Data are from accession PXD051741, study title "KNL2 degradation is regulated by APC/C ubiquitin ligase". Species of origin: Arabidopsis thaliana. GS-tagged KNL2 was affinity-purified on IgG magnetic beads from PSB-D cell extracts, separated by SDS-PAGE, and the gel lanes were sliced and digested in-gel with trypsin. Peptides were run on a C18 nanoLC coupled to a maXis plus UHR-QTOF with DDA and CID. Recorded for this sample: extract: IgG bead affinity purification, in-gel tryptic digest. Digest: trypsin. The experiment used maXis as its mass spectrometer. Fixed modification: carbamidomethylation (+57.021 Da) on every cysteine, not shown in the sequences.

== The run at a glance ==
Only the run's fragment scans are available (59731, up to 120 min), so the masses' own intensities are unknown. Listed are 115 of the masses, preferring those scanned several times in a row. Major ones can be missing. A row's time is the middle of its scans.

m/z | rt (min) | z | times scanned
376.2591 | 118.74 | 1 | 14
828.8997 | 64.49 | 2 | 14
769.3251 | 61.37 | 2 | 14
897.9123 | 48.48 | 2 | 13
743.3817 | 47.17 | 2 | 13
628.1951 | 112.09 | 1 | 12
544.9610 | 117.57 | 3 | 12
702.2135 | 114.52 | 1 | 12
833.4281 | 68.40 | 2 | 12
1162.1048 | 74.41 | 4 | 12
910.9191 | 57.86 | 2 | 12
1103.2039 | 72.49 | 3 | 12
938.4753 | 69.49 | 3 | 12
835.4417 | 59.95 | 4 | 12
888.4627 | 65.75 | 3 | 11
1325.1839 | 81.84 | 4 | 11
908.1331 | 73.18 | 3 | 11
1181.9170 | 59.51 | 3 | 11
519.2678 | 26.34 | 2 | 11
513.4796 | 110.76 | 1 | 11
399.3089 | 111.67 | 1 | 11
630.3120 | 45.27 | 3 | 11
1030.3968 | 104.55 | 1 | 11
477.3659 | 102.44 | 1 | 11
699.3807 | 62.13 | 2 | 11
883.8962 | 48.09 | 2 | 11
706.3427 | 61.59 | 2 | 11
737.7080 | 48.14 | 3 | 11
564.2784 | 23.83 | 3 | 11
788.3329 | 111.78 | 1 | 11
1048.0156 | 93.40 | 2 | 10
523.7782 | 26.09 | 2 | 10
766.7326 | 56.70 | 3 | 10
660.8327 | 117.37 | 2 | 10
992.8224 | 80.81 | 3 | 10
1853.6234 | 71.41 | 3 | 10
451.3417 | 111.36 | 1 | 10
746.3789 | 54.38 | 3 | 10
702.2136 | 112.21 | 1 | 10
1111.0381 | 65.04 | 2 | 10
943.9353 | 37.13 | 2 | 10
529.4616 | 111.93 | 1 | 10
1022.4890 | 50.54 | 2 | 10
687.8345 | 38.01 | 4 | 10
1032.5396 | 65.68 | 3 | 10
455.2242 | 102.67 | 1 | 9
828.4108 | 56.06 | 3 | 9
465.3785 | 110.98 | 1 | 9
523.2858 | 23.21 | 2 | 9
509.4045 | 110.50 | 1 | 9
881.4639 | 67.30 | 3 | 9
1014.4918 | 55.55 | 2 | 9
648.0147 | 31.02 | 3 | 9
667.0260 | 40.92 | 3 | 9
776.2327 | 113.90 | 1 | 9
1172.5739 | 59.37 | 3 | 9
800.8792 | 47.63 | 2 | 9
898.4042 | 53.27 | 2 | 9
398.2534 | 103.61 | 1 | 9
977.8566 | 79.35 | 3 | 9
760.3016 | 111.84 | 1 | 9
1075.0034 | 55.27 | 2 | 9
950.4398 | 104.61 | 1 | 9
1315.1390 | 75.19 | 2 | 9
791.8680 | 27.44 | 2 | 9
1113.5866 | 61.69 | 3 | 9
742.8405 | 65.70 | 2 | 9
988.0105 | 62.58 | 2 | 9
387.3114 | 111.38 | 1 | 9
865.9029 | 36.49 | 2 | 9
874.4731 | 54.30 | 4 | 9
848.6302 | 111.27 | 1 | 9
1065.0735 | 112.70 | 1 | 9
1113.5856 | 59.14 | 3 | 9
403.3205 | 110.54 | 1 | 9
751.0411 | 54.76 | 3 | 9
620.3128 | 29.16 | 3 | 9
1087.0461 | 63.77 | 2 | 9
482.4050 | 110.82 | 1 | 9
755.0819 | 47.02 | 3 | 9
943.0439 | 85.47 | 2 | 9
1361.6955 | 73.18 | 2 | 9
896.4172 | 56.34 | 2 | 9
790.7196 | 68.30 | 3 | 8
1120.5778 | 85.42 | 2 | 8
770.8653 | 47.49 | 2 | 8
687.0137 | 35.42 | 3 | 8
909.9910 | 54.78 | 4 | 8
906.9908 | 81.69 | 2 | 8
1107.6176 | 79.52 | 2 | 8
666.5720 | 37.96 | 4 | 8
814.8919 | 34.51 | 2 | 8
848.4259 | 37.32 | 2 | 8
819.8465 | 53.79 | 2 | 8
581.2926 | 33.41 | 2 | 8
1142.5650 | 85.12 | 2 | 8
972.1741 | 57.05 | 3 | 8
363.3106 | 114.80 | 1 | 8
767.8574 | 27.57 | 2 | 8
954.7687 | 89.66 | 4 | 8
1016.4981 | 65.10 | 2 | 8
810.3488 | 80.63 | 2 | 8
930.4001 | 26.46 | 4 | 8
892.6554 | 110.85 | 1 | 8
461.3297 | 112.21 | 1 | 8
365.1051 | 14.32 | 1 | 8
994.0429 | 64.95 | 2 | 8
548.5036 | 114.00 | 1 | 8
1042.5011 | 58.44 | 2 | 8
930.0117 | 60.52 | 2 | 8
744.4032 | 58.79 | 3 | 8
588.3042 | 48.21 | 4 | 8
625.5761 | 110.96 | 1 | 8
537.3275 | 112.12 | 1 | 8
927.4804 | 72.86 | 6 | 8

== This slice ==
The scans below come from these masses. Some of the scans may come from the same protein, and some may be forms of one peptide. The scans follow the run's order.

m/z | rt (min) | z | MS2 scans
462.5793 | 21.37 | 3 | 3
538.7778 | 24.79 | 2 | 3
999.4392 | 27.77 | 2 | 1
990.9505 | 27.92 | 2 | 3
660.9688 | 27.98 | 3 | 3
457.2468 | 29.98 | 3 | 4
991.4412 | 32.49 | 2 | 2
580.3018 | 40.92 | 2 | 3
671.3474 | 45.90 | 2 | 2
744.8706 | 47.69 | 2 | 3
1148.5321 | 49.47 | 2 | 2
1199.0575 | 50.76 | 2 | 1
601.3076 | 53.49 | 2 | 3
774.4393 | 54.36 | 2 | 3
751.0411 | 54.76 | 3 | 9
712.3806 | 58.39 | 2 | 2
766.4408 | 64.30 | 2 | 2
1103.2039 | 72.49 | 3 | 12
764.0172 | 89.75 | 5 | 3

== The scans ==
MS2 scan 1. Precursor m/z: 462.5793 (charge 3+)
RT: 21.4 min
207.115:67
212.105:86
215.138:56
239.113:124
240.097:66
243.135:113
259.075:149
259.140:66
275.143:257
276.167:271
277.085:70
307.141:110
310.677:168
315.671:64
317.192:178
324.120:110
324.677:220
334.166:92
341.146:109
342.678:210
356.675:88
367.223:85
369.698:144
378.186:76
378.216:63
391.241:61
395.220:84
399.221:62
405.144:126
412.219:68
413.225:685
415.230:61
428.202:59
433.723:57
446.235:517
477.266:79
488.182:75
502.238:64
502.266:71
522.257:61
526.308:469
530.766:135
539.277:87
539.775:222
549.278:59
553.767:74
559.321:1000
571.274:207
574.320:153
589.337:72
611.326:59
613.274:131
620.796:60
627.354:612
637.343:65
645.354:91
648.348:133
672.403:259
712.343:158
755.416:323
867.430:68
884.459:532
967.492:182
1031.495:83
Candidate: LLQM[Oxidation]EQTLHTR (confidence 0.99)
From: Chaperone protein ClpC2, chloroplastic (CLPC2, Q9SXJ7)
Interpreted peaks: 207.115 y3^2+; 259.140 y2-17; 276.167 y2; 369.698 y6-17^2+; 378.216 y6^2+; 395.220 y3-18; 405.144 int QM[Oxidation]E; 413.225 y3; 433.723 y7-18^2+; 502.266 b4; 526.308 y4; 571.274 y9-18^2+; 627.354 y5; 755.416 y6; 867.430 y7-17; 884.459 y7; 967.492 y8-64; 1031.495 y8
Probable co-eluting peptide: HKAEM[Oxidation]VILEAAR/3 at m/z 461.92, with 317.192 y3; 446.235 y4; 559.321 y5; 613.274 b5; 672.403 y6; 712.343 b6

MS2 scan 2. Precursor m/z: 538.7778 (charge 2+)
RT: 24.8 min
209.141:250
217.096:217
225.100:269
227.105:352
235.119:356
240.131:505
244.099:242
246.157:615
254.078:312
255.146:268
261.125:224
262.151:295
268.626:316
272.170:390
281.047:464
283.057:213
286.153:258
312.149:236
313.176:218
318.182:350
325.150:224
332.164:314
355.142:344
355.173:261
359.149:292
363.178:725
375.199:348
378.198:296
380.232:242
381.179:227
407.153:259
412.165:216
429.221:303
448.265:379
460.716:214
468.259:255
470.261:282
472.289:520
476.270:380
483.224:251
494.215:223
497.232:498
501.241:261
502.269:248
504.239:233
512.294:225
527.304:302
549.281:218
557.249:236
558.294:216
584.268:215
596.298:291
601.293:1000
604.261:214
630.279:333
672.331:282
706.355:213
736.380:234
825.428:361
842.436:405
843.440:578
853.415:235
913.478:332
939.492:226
Candidate: [Delta:H(2)C(2)]-HAQLPEEAR (confidence 0.80) or anything else (confidence 0.20)
From: Chaperone protein ClpC2, chloroplastic (CLPC2, Q9SXJ7), if the peptide is right
Interpreted peaks: 235.119 b2; 246.157 y2; 363.178 b3; 375.199 y3; 448.265 a4; 476.270 b4; 504.239 y4; 584.268 y5-17; 601.293 y5; 842.436 y7; 913.478 y8

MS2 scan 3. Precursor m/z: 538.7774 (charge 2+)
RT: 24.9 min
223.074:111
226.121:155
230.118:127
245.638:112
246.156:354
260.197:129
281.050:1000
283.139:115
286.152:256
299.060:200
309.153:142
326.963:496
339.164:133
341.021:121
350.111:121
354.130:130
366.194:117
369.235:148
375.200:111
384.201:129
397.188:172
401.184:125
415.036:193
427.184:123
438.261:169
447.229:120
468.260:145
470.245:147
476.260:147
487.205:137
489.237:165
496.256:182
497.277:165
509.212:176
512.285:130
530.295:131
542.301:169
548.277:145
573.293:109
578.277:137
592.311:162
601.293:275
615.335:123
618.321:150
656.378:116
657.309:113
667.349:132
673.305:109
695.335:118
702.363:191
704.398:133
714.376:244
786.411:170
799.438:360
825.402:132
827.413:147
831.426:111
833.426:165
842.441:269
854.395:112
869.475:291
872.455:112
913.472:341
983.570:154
Candidate: [Delta:H(2)C(2)]-HAQLPEEAR (confidence 0.85) or anything else (confidence 0.15)
From: Chaperone protein ClpC2, chloroplastic (CLPC2, Q9SXJ7)
Interpreted peaks: 230.118 b4-17^2+; 246.156 y2; 375.200 y3; 427.184 int PEEA; 476.260 b4; 487.205 y4-17; 601.293 y5; 702.363 b6; 714.376 y6; 825.402 y7-17; 842.441 y7; 913.472 y8

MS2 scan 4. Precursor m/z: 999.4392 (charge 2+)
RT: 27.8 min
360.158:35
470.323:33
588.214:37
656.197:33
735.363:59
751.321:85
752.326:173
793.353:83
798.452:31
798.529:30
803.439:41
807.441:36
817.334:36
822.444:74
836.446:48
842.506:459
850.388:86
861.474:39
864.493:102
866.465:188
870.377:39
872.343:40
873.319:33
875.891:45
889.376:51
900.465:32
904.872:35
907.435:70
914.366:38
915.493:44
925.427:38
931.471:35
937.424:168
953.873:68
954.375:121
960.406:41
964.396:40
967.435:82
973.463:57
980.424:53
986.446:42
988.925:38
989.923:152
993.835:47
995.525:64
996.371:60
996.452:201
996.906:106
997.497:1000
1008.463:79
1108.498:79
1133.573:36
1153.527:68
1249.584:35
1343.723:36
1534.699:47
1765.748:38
Candidate: no peptide assigned

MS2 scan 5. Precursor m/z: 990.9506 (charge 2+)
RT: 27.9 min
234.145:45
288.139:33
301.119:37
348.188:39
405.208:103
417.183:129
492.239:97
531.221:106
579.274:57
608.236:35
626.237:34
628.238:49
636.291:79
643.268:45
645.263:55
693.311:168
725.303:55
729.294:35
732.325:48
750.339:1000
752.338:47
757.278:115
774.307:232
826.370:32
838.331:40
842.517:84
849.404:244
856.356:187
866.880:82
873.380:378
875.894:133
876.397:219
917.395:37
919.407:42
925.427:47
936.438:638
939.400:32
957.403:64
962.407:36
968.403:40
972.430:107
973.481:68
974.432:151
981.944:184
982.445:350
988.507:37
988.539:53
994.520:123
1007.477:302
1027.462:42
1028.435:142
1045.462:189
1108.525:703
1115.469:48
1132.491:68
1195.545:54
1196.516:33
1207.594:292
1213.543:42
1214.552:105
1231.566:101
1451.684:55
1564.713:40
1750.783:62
Candidate: MVGENNEVTASVGGGSSGNSK (confidence 0.99)
From: Chaperone protein ClpC2, chloroplastic (CLPC2, Q9SXJ7)
Interpreted peaks: 234.145 y2; 288.139 b3; 348.188 y3; 405.208 y4; 417.183 b4; 492.239 y5; 531.221 b5; 579.274 y6; 628.238 b6-17; 636.291 y7; 645.263 b6; 693.311 y8; 732.325 y9-18; 750.339 y9; 757.278 b7-17; 774.307 b7; 849.404 y10; 856.356 b8-17; 866.880 y19-18^2+; 873.380 b8; 875.894 y19^2+; 876.397 y19^2+ isotope; 919.407 y11-17; 925.427 y20^2+; 936.438 y11; 957.403 b9-17; 974.432 b9; 981.944 parent-18^2+; 982.445 parent-17^2+; 1007.477 y12; 1027.462 b10-18; 1028.435 b10-17; 1045.462 b10; 1108.525 y13; 1115.469 b11-17; 1132.491 b11; 1207.594 y14; 1213.543 b12-18; 1214.552 b12-17; 1231.566 b12; 1564.713 y17; 1750.783 y19

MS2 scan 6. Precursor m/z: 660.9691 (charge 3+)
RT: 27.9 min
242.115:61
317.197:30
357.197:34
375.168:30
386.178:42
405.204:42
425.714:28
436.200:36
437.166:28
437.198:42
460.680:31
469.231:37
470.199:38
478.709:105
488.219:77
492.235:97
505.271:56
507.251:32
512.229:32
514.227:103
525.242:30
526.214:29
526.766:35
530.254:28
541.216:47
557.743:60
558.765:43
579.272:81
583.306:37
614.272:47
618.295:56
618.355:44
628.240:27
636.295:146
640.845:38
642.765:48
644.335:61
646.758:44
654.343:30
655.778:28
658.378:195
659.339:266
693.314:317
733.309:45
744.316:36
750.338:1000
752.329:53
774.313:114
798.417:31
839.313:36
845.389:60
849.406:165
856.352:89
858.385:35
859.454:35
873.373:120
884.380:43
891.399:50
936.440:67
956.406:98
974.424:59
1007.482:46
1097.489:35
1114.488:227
The same neutral mass as scan 5, in a different charge state and at about the same time. Recurring here: scan 5's y5, y6, y7, y8, y9, y10, y11 and y12.
Candidate: MVGENNEVTASVGGGSSGNSK (confidence 0.99)
From: Chaperone protein ClpC2, chloroplastic (CLPC2, Q9SXJ7)
Interpreted peaks: 405.204 y4; 492.235 y5; 579.272 y6; 618.295 y7-18; 628.240 b6-17; 636.295 y7; 693.314 y8; 733.309 y9-17; 750.338 y9; 774.313 b7; 849.406 y10; 856.352 b8-17; 873.373 b8; 936.440 y11; 956.406 b9-18; 974.424 b9; 1007.482 y12; 1114.488 b11-18

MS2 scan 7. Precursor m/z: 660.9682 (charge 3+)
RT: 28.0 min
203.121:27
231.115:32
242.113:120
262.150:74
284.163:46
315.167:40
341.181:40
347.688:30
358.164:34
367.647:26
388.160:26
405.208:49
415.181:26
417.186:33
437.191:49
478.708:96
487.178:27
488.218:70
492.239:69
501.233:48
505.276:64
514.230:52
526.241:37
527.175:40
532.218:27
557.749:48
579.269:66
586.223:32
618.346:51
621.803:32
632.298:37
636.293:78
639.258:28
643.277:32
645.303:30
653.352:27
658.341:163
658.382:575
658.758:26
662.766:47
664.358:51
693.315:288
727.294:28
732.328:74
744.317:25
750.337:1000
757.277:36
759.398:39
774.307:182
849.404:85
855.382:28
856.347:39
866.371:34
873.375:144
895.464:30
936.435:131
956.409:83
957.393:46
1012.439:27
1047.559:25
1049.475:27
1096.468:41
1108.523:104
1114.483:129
Same precursor as scan 6 and at about the same time. Recurring here: that scan's y4, y5, y6, y7, y8, y9, y10 and y11.
Candidate: MVGENNEVTASVGGGSSGNSK (confidence 0.99)
From: Chaperone protein ClpC2, chloroplastic (CLPC2, Q9SXJ7)
Interpreted peaks: 203.121 a2; 231.115 b2; 315.167 int ASVG; 405.208 y4; 487.178 int ENNE; 492.239 y5; 579.269 y6; 636.293 y7; 693.315 y8; 732.328 y9-18; 750.337 y9; 757.277 b7-17; 774.307 b7; 849.404 y10; 856.347 b8-17; 873.375 b8; 936.435 y11; 956.409 b9-18; 957.393 b9-17; 1108.523 y13; 1114.483 b11-18

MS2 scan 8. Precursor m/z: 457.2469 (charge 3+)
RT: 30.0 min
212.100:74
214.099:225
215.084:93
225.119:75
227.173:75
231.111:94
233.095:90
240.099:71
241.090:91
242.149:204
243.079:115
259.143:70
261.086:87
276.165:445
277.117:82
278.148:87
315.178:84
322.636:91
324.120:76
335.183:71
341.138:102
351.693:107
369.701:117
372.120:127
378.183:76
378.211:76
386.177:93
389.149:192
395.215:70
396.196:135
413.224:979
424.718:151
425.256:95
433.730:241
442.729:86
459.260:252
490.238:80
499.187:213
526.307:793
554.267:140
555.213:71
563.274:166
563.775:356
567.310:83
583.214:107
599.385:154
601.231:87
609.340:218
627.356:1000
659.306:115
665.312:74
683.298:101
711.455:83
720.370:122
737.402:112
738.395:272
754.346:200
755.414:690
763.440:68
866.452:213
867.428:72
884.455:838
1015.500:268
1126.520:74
Relative to scan 1, the neutral mass is about 16.00 Da lighter. The peaks in common include that scan's y2, y3, y4, y5, y6, y6^2+ and y7. Moved by the same mass: that scan's y8 to 1015.500.
Candidate: LLQMEQTLHTR (confidence 0.99)
From: Chaperone protein ClpC2, chloroplastic (CLPC2, Q9SXJ7)
Interpreted peaks: 227.173 b2; 242.149 int LQ; 259.143 y2-17; 276.165 y2; 369.701 y6-17^2+; 378.211 y6^2+; 389.149 int QME; 395.215 y3-18; 396.196 y3-17; 413.224 y3; 433.730 y7-18^2+; 442.729 y7^2+; 526.307 y4; 563.274 y9-18^2+; 609.340 y5-18; 627.356 y5; 737.402 y6-18; 738.395 y6-17; 755.414 y6; 866.452 y7-18; 867.428 y7-17; 884.455 y7; 1015.500 y8; 1126.520 y9-17

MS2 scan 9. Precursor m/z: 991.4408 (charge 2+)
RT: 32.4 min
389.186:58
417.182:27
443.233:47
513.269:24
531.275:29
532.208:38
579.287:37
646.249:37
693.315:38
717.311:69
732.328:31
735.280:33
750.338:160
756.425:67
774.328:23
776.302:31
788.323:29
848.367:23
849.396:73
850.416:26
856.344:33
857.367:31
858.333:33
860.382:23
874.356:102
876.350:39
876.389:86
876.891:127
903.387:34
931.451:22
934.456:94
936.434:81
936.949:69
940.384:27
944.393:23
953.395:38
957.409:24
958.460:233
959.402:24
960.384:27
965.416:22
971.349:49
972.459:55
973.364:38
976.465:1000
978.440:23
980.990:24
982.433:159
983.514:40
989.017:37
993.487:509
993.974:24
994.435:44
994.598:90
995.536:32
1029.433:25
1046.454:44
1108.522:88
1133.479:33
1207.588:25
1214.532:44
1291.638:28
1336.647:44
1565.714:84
Compared with scan 5, the neutral mass is about 0.98 Da heavier. Recurring here: scan 5's b4, y8, y9, y10, y11, y13 and y14. Shifted by that mass: scan 5's b5 to 532.208, b6 to 646.249, b8 to 874.356, b10 to 1046.454, b11 to 1133.479.
Candidate: MVGEN[Deamidated]NEVTASVGGGSSGNSK (confidence 0.85) or MVGENN[Deamidated]EVTASVGGGSSGNSK (confidence 0.10)
The peaks do not settle the modification site.
From: Chaperone protein ClpC2, chloroplastic (CLPC2, Q9SXJ7)
Interpreted peaks (best match): 389.186 a4; 417.182 b4; 532.208 b5; 646.249 b6; 693.315 y8; 732.328 y9-18; 750.338 y9; 849.396 y10; 856.344 b8-18; 874.356 b8; 876.389 y19^2+; 876.891 y19^2+ isotope; 936.434 y11; 957.409 b9-18; 982.433 parent-18^2+; 1029.433 b10-17; 1046.454 b10; 1108.522 y13; 1133.479 b11; 1207.588 y14; 1214.532 b12-18; 1336.647 y15; 1565.714 y17

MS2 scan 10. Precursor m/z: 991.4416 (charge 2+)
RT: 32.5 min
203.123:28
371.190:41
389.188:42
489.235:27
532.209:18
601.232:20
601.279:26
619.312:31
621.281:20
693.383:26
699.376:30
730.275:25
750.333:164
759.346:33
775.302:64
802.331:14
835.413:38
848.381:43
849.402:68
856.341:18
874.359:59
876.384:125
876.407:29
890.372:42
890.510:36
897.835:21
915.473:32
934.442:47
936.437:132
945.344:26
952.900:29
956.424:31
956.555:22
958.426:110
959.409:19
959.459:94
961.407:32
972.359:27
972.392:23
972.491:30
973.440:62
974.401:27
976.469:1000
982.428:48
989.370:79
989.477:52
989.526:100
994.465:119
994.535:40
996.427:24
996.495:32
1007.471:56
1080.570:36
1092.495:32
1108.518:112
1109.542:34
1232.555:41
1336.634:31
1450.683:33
Same precursor as scan 9 and at about the same time. Shared peaks include that scan's b5, b8, y9, y10, y11, y13, y15 and y19^2+.
Candidate: MVGEN[Deamidated]NEVTASVGGGSSGNSK (confidence 0.85) or anything else (confidence 0.15)
From: Chaperone protein ClpC2, chloroplastic (CLPC2, Q9SXJ7)
Interpreted peaks: 203.123 a2; 532.209 b5; 750.333 y9; 775.302 b7; 849.402 y10; 856.341 b8-18; 874.359 b8; 876.384 y19^2+; 936.437 y11; 982.428 parent-18^2+; 989.477 y12-18; 1007.471 y12; 1108.518 y13; 1232.555 b12; 1336.634 y15; 1450.683 y16

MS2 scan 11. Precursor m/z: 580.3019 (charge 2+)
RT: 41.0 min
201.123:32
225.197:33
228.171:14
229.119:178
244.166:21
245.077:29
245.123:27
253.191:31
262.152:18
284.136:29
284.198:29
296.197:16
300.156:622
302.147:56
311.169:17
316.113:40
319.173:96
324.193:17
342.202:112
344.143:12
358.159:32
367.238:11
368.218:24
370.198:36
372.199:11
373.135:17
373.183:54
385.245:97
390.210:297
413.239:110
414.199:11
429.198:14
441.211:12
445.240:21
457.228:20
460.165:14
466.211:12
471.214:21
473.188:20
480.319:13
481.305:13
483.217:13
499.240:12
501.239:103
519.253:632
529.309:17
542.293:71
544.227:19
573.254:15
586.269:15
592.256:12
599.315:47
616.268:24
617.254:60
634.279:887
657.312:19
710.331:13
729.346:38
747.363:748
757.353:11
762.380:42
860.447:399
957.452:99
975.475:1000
Candidate: AIDLIDEAGSR (confidence 0.99)
From: Chaperone protein ClpC2, chloroplastic (CLPC2, Q9SXJ7) (or a close relative)
Interpreted peaks: 201.123 int ID-28; 229.119 int ID; 245.077 int DE; 245.123 y2-17; 262.152 y2; 300.156 b3; 302.147 y3-17; 316.113 int DEA; 319.173 y3; 342.202 int IDL; 358.159 int IDE; 372.199 y4-18; 373.135 int DEAG; 373.183 y4-17; 385.245 a4; 390.210 y4; 413.239 b4; 429.198 int IDEA; 457.228 int DLID; 501.239 y5-18; 519.253 y5; 616.268 y6-18; 617.254 y6-17; 634.279 y6; 747.363 y7; 860.447 y8; 975.475 y9

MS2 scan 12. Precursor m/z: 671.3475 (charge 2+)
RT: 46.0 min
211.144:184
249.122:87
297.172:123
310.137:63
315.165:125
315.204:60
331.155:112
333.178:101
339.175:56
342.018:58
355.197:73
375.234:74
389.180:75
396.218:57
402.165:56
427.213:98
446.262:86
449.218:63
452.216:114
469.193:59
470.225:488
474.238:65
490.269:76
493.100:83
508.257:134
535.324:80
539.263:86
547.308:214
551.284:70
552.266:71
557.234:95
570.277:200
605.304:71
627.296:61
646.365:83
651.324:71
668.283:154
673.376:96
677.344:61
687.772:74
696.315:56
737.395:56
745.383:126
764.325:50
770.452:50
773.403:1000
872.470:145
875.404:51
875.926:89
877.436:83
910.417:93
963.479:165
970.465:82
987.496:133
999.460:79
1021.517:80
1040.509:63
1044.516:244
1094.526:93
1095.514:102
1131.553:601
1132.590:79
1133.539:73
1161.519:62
Candidate: [Delta:H(2)C(2)]-IASGDVPETIEGK (confidence 0.70) or anything else (confidence 0.30)
From: Chaperone protein ClpC2, chloroplastic (CLPC2, Q9SXJ7) (or a close relative), if the peptide is right
Interpreted peaks: 211.144 b2; 315.165 y3-18; 333.178 y3; 355.197 b4; 446.262 y4; 452.216 b5-18; 470.225 b5; 547.308 y5; 551.284 b6-18; 570.277 int PETIE; 627.296 int PETIEG; 773.403 y7; 872.470 y8; 970.465 y9-17; 987.496 y9; 1044.516 y10; 1131.553 y11

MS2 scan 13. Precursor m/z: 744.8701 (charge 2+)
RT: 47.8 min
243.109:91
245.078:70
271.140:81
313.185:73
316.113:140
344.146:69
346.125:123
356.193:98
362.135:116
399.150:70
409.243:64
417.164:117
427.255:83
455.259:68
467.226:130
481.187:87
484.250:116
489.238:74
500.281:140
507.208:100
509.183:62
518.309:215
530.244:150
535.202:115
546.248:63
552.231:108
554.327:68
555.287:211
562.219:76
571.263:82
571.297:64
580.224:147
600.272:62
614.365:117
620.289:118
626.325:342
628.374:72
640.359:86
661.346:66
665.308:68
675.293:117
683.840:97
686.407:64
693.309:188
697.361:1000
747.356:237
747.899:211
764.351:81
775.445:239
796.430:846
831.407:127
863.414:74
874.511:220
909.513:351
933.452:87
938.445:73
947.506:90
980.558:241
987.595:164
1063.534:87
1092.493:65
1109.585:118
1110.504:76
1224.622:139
Candidate: YTDEALVAAAQLSH (confidence 0.99)
From: Chaperone protein ClpC2, chloroplastic (CLPC2, Q9SXJ7)
Interpreted peaks: 243.109 y2; 245.078 int DE; 271.140 int AAQ; 313.185 int AQL; 316.113 int DEA; 346.125 int TDE; 356.193 y3; 362.135 b3-18; 417.164 int TDEA; 455.259 y9^2+; 467.226 y4-17; 484.250 y4; 509.183 b4; 552.231 a5; 555.287 y5; 562.219 b5-18; 580.224 b5; 626.325 y6; 675.293 b6-18; 693.309 b6; 697.361 y7; 796.430 y8; 863.414 b8; 909.513 y9; 980.558 y10; 1109.585 y11; 1224.622 y12

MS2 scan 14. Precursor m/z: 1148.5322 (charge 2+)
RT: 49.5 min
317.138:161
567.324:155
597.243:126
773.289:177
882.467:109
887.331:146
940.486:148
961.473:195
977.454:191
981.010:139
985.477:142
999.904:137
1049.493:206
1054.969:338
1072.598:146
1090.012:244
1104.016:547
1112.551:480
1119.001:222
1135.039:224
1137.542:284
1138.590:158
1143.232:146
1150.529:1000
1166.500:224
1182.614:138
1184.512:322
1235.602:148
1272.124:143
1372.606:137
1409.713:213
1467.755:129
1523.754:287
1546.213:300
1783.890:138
Candidate: AENEAEEGGPTVTESDIQHIVA (confidence 0.90)
From: Chaperone protein ClpC2, chloroplastic (CLPC2, Q9SXJ7)
Interpreted peaks: 567.324 y5; 773.289 b7; 882.467 y8; 887.331 b9; 1104.016 b21^2+; 1112.551 y10; 1166.500 b12-18; 1184.512 b12; 1409.713 y13; 1523.754 y15

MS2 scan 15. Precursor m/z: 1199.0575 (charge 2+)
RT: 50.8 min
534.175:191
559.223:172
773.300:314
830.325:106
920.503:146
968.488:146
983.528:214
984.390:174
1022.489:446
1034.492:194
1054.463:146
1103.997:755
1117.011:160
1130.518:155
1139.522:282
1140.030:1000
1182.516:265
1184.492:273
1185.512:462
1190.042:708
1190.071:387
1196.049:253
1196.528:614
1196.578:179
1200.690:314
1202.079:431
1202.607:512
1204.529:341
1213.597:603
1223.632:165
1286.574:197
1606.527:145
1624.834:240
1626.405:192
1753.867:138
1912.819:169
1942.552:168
Relative to scan 14, this peptide measures about 101.05 Da heavier. Shared peaks include scan 14's b7, b12 and b21^2+. Moved by the same mass: that scan's y8 to 983.528 (y9 here), y10 to 1213.597 (y11 here), y15 to 1624.834 (y16 here).
Candidate: AENEAEEGGPTVTESDIQHIVAT (confidence 0.90)
From: Chaperone protein ClpC2, chloroplastic (CLPC2, Q9SXJ7)
Interpreted peaks: 773.300 b7; 830.325 b8; 983.528 y9; 984.390 b10; 1054.463 b20^2+; 1103.997 b21^2+; 1130.518 b22-18^2+; 1139.522 b22^2+; 1184.492 b12; 1190.042 parent-18^2+; 1196.578 y11-17; 1213.597 y11; 1624.834 y16; 1753.867 y17

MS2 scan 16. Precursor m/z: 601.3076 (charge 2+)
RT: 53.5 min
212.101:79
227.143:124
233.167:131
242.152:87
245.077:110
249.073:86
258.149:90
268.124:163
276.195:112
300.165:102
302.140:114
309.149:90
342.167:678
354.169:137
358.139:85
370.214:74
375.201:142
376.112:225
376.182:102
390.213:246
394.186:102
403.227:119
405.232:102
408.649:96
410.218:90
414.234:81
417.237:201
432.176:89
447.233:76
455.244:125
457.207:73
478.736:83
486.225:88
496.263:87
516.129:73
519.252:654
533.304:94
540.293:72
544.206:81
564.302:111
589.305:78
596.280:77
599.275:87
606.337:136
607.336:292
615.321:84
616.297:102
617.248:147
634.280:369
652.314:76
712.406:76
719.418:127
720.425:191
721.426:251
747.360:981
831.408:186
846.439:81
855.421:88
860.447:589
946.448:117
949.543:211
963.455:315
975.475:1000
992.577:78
Compared with scan 11, this peptide measures about 42.01 Da heavier. The peaks in common include scan 11's y4, y5, y6, y7, y8 and y9. Shifted by that mass: that scan's b3 to 342.167, b4 to 455.244.
Candidate: [Acetyl]-AIDLIDEAGSR (confidence 0.85) or anything else (confidence 0.15)
From: Chaperone protein ClpC2, chloroplastic (CLPC2, Q9SXJ7) (or a close relative)
Interpreted peaks: 227.143 b2; 245.077 int DE; 342.167 b3; 390.213 y4; 455.244 b4; 519.252 y5; 617.248 y6-17; 634.280 y6; 747.360 y7; 860.447 y8; 975.475 y9

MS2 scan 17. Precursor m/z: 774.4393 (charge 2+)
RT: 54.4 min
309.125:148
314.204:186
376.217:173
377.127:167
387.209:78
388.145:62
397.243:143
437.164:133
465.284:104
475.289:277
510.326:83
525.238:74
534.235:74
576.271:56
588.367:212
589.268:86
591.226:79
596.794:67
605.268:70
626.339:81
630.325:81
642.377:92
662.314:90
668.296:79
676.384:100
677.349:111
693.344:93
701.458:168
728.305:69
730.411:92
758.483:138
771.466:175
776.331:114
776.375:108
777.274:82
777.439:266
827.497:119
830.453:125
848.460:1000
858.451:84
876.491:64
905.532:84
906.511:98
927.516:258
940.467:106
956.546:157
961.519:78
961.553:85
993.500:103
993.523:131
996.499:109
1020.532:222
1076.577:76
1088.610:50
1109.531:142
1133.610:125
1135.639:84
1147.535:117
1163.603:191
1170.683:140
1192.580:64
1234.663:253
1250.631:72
Candidate: TVITLDM[Oxidation]GLLVAGTK (confidence 0.99)
From: Chaperone protein ClpC2, chloroplastic (CLPC2, Q9SXJ7)
Interpreted peaks: 314.204 b3; 376.217 y4; 397.243 b4-18; 475.289 y5; 510.326 b5-18; 588.367 y6; 701.458 y7; 758.483 y8; 1020.532 y10; 1133.610 y11; 1234.663 y12

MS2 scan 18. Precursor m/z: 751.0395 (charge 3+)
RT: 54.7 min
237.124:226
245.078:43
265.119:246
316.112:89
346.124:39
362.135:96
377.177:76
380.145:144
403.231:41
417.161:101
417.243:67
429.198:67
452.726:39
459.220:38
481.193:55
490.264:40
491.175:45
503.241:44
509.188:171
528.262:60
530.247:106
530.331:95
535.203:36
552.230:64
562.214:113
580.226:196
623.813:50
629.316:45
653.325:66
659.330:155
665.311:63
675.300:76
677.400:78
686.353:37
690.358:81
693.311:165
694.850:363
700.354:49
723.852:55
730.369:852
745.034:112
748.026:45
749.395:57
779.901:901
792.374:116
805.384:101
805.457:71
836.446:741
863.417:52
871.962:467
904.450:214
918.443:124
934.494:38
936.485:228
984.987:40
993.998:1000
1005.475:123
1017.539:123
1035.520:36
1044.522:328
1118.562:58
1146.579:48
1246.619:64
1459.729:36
Against scan 13, this peptide measures about 762.37 Da heavier. Shared peaks include scan 13's b4, b5, b6 and b8. Moved by the same mass, divided by the ion's charge: that scan's y3 to 1118.562 (y9 here), y7 to 1459.729 (y13 here), y9^2+ to 836.446 (y15^2+ here).
Candidate: YTDEALVAAAQLSHQYISDR (confidence 0.99)
From: Chaperone protein ClpC2, chloroplastic (CLPC2, Q9SXJ7)
Interpreted peaks: 237.124 a2; 245.078 int DE; 265.119 b2; 316.112 int DEA; 346.124 int TDE; 362.135 b3-18; 377.177 y3; 380.145 b3; 417.161 int TDEA; 429.198 int DEAL; 481.193 a4; 490.264 y4; 491.175 b4-18; 503.241 y8^2+; 509.188 b4; 552.230 a5; 562.214 b5-18; 580.226 b5; 623.813 y10^2+; 653.325 y5; 659.330 y11^2+; 665.311 a6; 675.300 b6-18; 693.311 b6; 694.850 y12^2+; 730.369 y13^2+; 745.034 parent-18^3+; 779.901 y14^2+; 792.374 b7; 836.446 y15^2+; 863.417 b8; 871.962 y16^2+; 918.443 y7; 936.485 y17^2+; 984.987 y18-18^2+; 993.998 y18^2+; 1035.520 y19-18^2+; 1044.522 y19^2+; 1118.562 y9; 1459.729 y13

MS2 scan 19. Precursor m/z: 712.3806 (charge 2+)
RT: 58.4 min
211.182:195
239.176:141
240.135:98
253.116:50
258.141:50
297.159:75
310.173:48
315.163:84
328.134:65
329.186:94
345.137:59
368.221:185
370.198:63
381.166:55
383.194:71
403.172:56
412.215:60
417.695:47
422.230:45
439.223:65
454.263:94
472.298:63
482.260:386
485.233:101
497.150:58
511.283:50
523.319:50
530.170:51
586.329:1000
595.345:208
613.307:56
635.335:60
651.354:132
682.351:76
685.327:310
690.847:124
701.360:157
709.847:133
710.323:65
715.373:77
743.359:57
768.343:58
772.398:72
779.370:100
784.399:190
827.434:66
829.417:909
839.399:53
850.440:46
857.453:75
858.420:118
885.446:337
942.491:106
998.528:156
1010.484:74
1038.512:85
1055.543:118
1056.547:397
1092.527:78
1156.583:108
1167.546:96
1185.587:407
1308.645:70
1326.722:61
Candidate: [Delta:H(2)C(2)]-VLENLGADPSNIR (confidence 0.85) or anything else (confidence 0.15)
From: Chaperone protein ClpC2, chloroplastic (CLPC2, Q9SXJ7) (or a close relative)
Interpreted peaks: 211.182 a2; 239.176 b2; 368.221 b3; 454.263 a4; 482.260 b4; 586.329 y5; 595.345 b5; 635.335 b6-17; 701.360 y6; 772.398 y7; 829.417 y8; 942.491 y9; 1056.547 y10; 1185.587 y11

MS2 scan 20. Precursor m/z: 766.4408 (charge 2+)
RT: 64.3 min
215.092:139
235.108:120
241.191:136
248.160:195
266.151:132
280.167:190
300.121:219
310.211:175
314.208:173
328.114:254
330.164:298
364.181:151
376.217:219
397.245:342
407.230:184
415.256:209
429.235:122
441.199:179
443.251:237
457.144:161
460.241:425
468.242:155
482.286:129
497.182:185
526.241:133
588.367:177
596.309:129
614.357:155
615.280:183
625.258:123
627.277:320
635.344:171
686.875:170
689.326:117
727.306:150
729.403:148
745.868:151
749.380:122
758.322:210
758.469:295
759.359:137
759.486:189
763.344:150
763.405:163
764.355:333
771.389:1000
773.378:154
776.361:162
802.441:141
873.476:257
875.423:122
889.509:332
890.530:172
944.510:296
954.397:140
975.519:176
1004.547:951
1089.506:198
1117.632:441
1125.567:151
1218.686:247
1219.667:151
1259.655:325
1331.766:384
Against scan 17, this peptide measures about 16.00 Da lighter. The peaks in common include scan 17's b3, y4, y6 and y8. Shifted by that mass: that scan's y10 to 1004.547, y11 to 1117.632, y12 to 1218.686.
Candidate: TVITLDMGLLVAGTK (confidence 0.99)
From: Chaperone protein ClpC2, chloroplastic (CLPC2, Q9SXJ7)
Interpreted peaks: 248.160 y2; 314.208 b3; 330.164 int TLD; 376.217 y4; 397.245 b4-18; 415.256 b4; 443.251 int ITLD; 588.367 y6; 758.469 y8; 889.509 y9; 944.510 b9; 1004.547 y10; 1117.632 y11; 1218.686 y12; 1331.766 y13

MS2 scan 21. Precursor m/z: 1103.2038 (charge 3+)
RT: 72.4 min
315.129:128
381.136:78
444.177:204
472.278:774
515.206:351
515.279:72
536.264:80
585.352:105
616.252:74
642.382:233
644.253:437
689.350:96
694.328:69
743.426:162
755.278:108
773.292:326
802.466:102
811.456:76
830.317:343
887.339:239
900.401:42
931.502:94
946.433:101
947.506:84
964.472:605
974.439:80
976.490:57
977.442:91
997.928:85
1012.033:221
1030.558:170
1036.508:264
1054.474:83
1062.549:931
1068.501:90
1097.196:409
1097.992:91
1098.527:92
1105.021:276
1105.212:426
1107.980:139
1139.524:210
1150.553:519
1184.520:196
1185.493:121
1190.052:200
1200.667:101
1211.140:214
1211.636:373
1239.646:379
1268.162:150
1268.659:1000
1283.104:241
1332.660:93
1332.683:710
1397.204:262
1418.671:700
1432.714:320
Compared with scan 15, this peptide measures about 910.49 Da heavier. The peaks in common include that scan's b7, b8, b20^2+ and b22^2+.
Candidate: AENEAEEGGPTVTESDIQHIVATWTGIPVEK (confidence 0.99)
From: Chaperone protein ClpC2, chloroplastic (CLPC2, Q9SXJ7)
Interpreted peaks: 315.129 b3; 444.177 b4; 472.278 y4; 515.206 b5; 642.382 y6; 644.253 b6; 743.426 y7; 755.278 b7-18; 773.292 b7; 830.317 b8; 887.339 b9; 947.506 y17^2+; 997.928 b19^2+; 1012.033 y18^2+; 1030.558 y9; 1036.508 y29^3+; 1054.474 b20^2+; 1062.549 y19^2+; 1097.196 parent-18^3+; 1139.524 b22^2+; 1184.520 b12; 1190.052 b23^2+; 1200.667 y11; 1211.140 y22^2+; 1211.636 y22^2+ isotope; 1239.646 y23^2+; 1268.162 y24^2+; 1283.104 b24^2+; 1332.683 y25^2+; 1397.204 y26^2+; 1418.671 b27^2+; 1432.714 y27^2+

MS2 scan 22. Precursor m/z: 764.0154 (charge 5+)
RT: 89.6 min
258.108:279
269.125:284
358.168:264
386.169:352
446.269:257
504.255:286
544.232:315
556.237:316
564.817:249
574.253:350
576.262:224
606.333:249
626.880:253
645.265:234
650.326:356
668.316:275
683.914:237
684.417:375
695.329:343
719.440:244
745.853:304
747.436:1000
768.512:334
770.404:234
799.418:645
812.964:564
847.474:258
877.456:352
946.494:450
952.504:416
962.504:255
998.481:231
Candidate: QSDEIILFIDEVHTLIGAGAAEGAIDAANILKPALAR (confidence 0.60) or anything else (confidence 0.40)
From: Chaperone protein ClpC2, chloroplastic (CLPC2, Q9SXJ7) (or a close relative), if the peptide is right
Interpreted peaks: 258.108 int AEG; 626.880 y12^2+; 668.316 b6-18; 747.436 y15^2+; 768.512 y7; 799.418 b7; 847.474 y17^2+; 877.456 b15^2+; 946.494 b8; 962.504 b17^2+

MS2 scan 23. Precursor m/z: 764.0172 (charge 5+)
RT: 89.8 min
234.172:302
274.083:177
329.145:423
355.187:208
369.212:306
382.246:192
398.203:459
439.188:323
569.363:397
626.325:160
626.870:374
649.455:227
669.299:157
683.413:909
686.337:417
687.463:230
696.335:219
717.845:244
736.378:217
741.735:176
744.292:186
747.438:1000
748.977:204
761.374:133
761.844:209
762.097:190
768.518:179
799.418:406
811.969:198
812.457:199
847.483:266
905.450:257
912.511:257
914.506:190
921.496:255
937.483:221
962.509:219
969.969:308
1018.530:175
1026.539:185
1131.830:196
Candidate: QSDEIILFIDEVHTLIGAGAAEGAIDAANILKPALAR (confidence 0.90)
From: Chaperone protein ClpC2, chloroplastic (CLPC2, Q9SXJ7) (or a close relative)
Interpreted peaks: 329.145 int GAAE; 569.363 y11^2+; 626.870 y12^2+; 669.299 b6-17; 683.413 y13^2+; 686.337 b6; 747.438 y15^2+; 761.374 b13-18^2+; 768.518 y7; 799.418 b7; 811.969 y16^2+; 847.483 y17^2+; 962.509 b17^2+; 1026.539 b19^2+

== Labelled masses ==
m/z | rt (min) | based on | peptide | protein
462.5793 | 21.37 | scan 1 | LLQM[Oxidation]EQTLHTR | CLPC2
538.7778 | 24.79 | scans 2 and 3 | [Delta:H(2)C(2)]-HAQLPEEAR | CLPC2
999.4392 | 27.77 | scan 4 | unknown | -
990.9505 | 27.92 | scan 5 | MVGENNEVTASVGGGSSGNSK | CLPC2
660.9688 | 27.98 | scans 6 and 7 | MVGENNEVTASVGGGSSGNSK | CLPC2
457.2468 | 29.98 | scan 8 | LLQMEQTLHTR | CLPC2
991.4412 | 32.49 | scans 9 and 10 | MVGEN[Deamidated]NEVTASVGGGSSGNSK (site uncertain) | CLPC2
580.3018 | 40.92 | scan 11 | AIDLIDEAGSR | CLPC2 (or a close relative)
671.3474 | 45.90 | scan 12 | [Delta:H(2)C(2)]-IASGDVPETIEGK (uncertain) | CLPC2 (or a close relative), if the peptide is right
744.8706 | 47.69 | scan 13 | YTDEALVAAAQLSH | CLPC2
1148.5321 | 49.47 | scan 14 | AENEAEEGGPTVTESDIQHIVA | CLPC2
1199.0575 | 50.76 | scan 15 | AENEAEEGGPTVTESDIQHIVAT | CLPC2
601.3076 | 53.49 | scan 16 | [Acetyl]-AIDLIDEAGSR | CLPC2 (or a close relative)
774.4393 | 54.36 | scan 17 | TVITLDM[Oxidation]GLLVAGTK | CLPC2
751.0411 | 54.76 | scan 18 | YTDEALVAAAQLSHQYISDR | CLPC2
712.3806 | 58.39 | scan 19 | [Delta:H(2)C(2)]-VLENLGADPSNIR | CLPC2 (or a close relative)
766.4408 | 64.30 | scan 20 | TVITLDMGLLVAGTK | CLPC2
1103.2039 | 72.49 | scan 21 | AENEAEEGGPTVTESDIQHIVATWTGIPVEK | CLPC2
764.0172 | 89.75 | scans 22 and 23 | QSDEIILFIDEVHTLIGAGAAEGAIDAANILKPALAR | CLPC2 (or a close relative)

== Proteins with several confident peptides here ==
- Scans 1, 3, 5, 6, 7, 8, 9, 10, 11, 13, 14, 15, 16, 17, 18, 19, 20, 21 and 23: 12 peptides of Chaperone protein ClpC2, chloroplastic (CLPC2, Q9SXJ7). These scans cover residues 236-248, 254-274, 353-367, 385-421, 481-500, 506-516, 521-529, 581-611 and 620-630 of its 952 residues. 3 of the peptides could also come from a close relative. Scans 2, 12 and 22 may belong here too.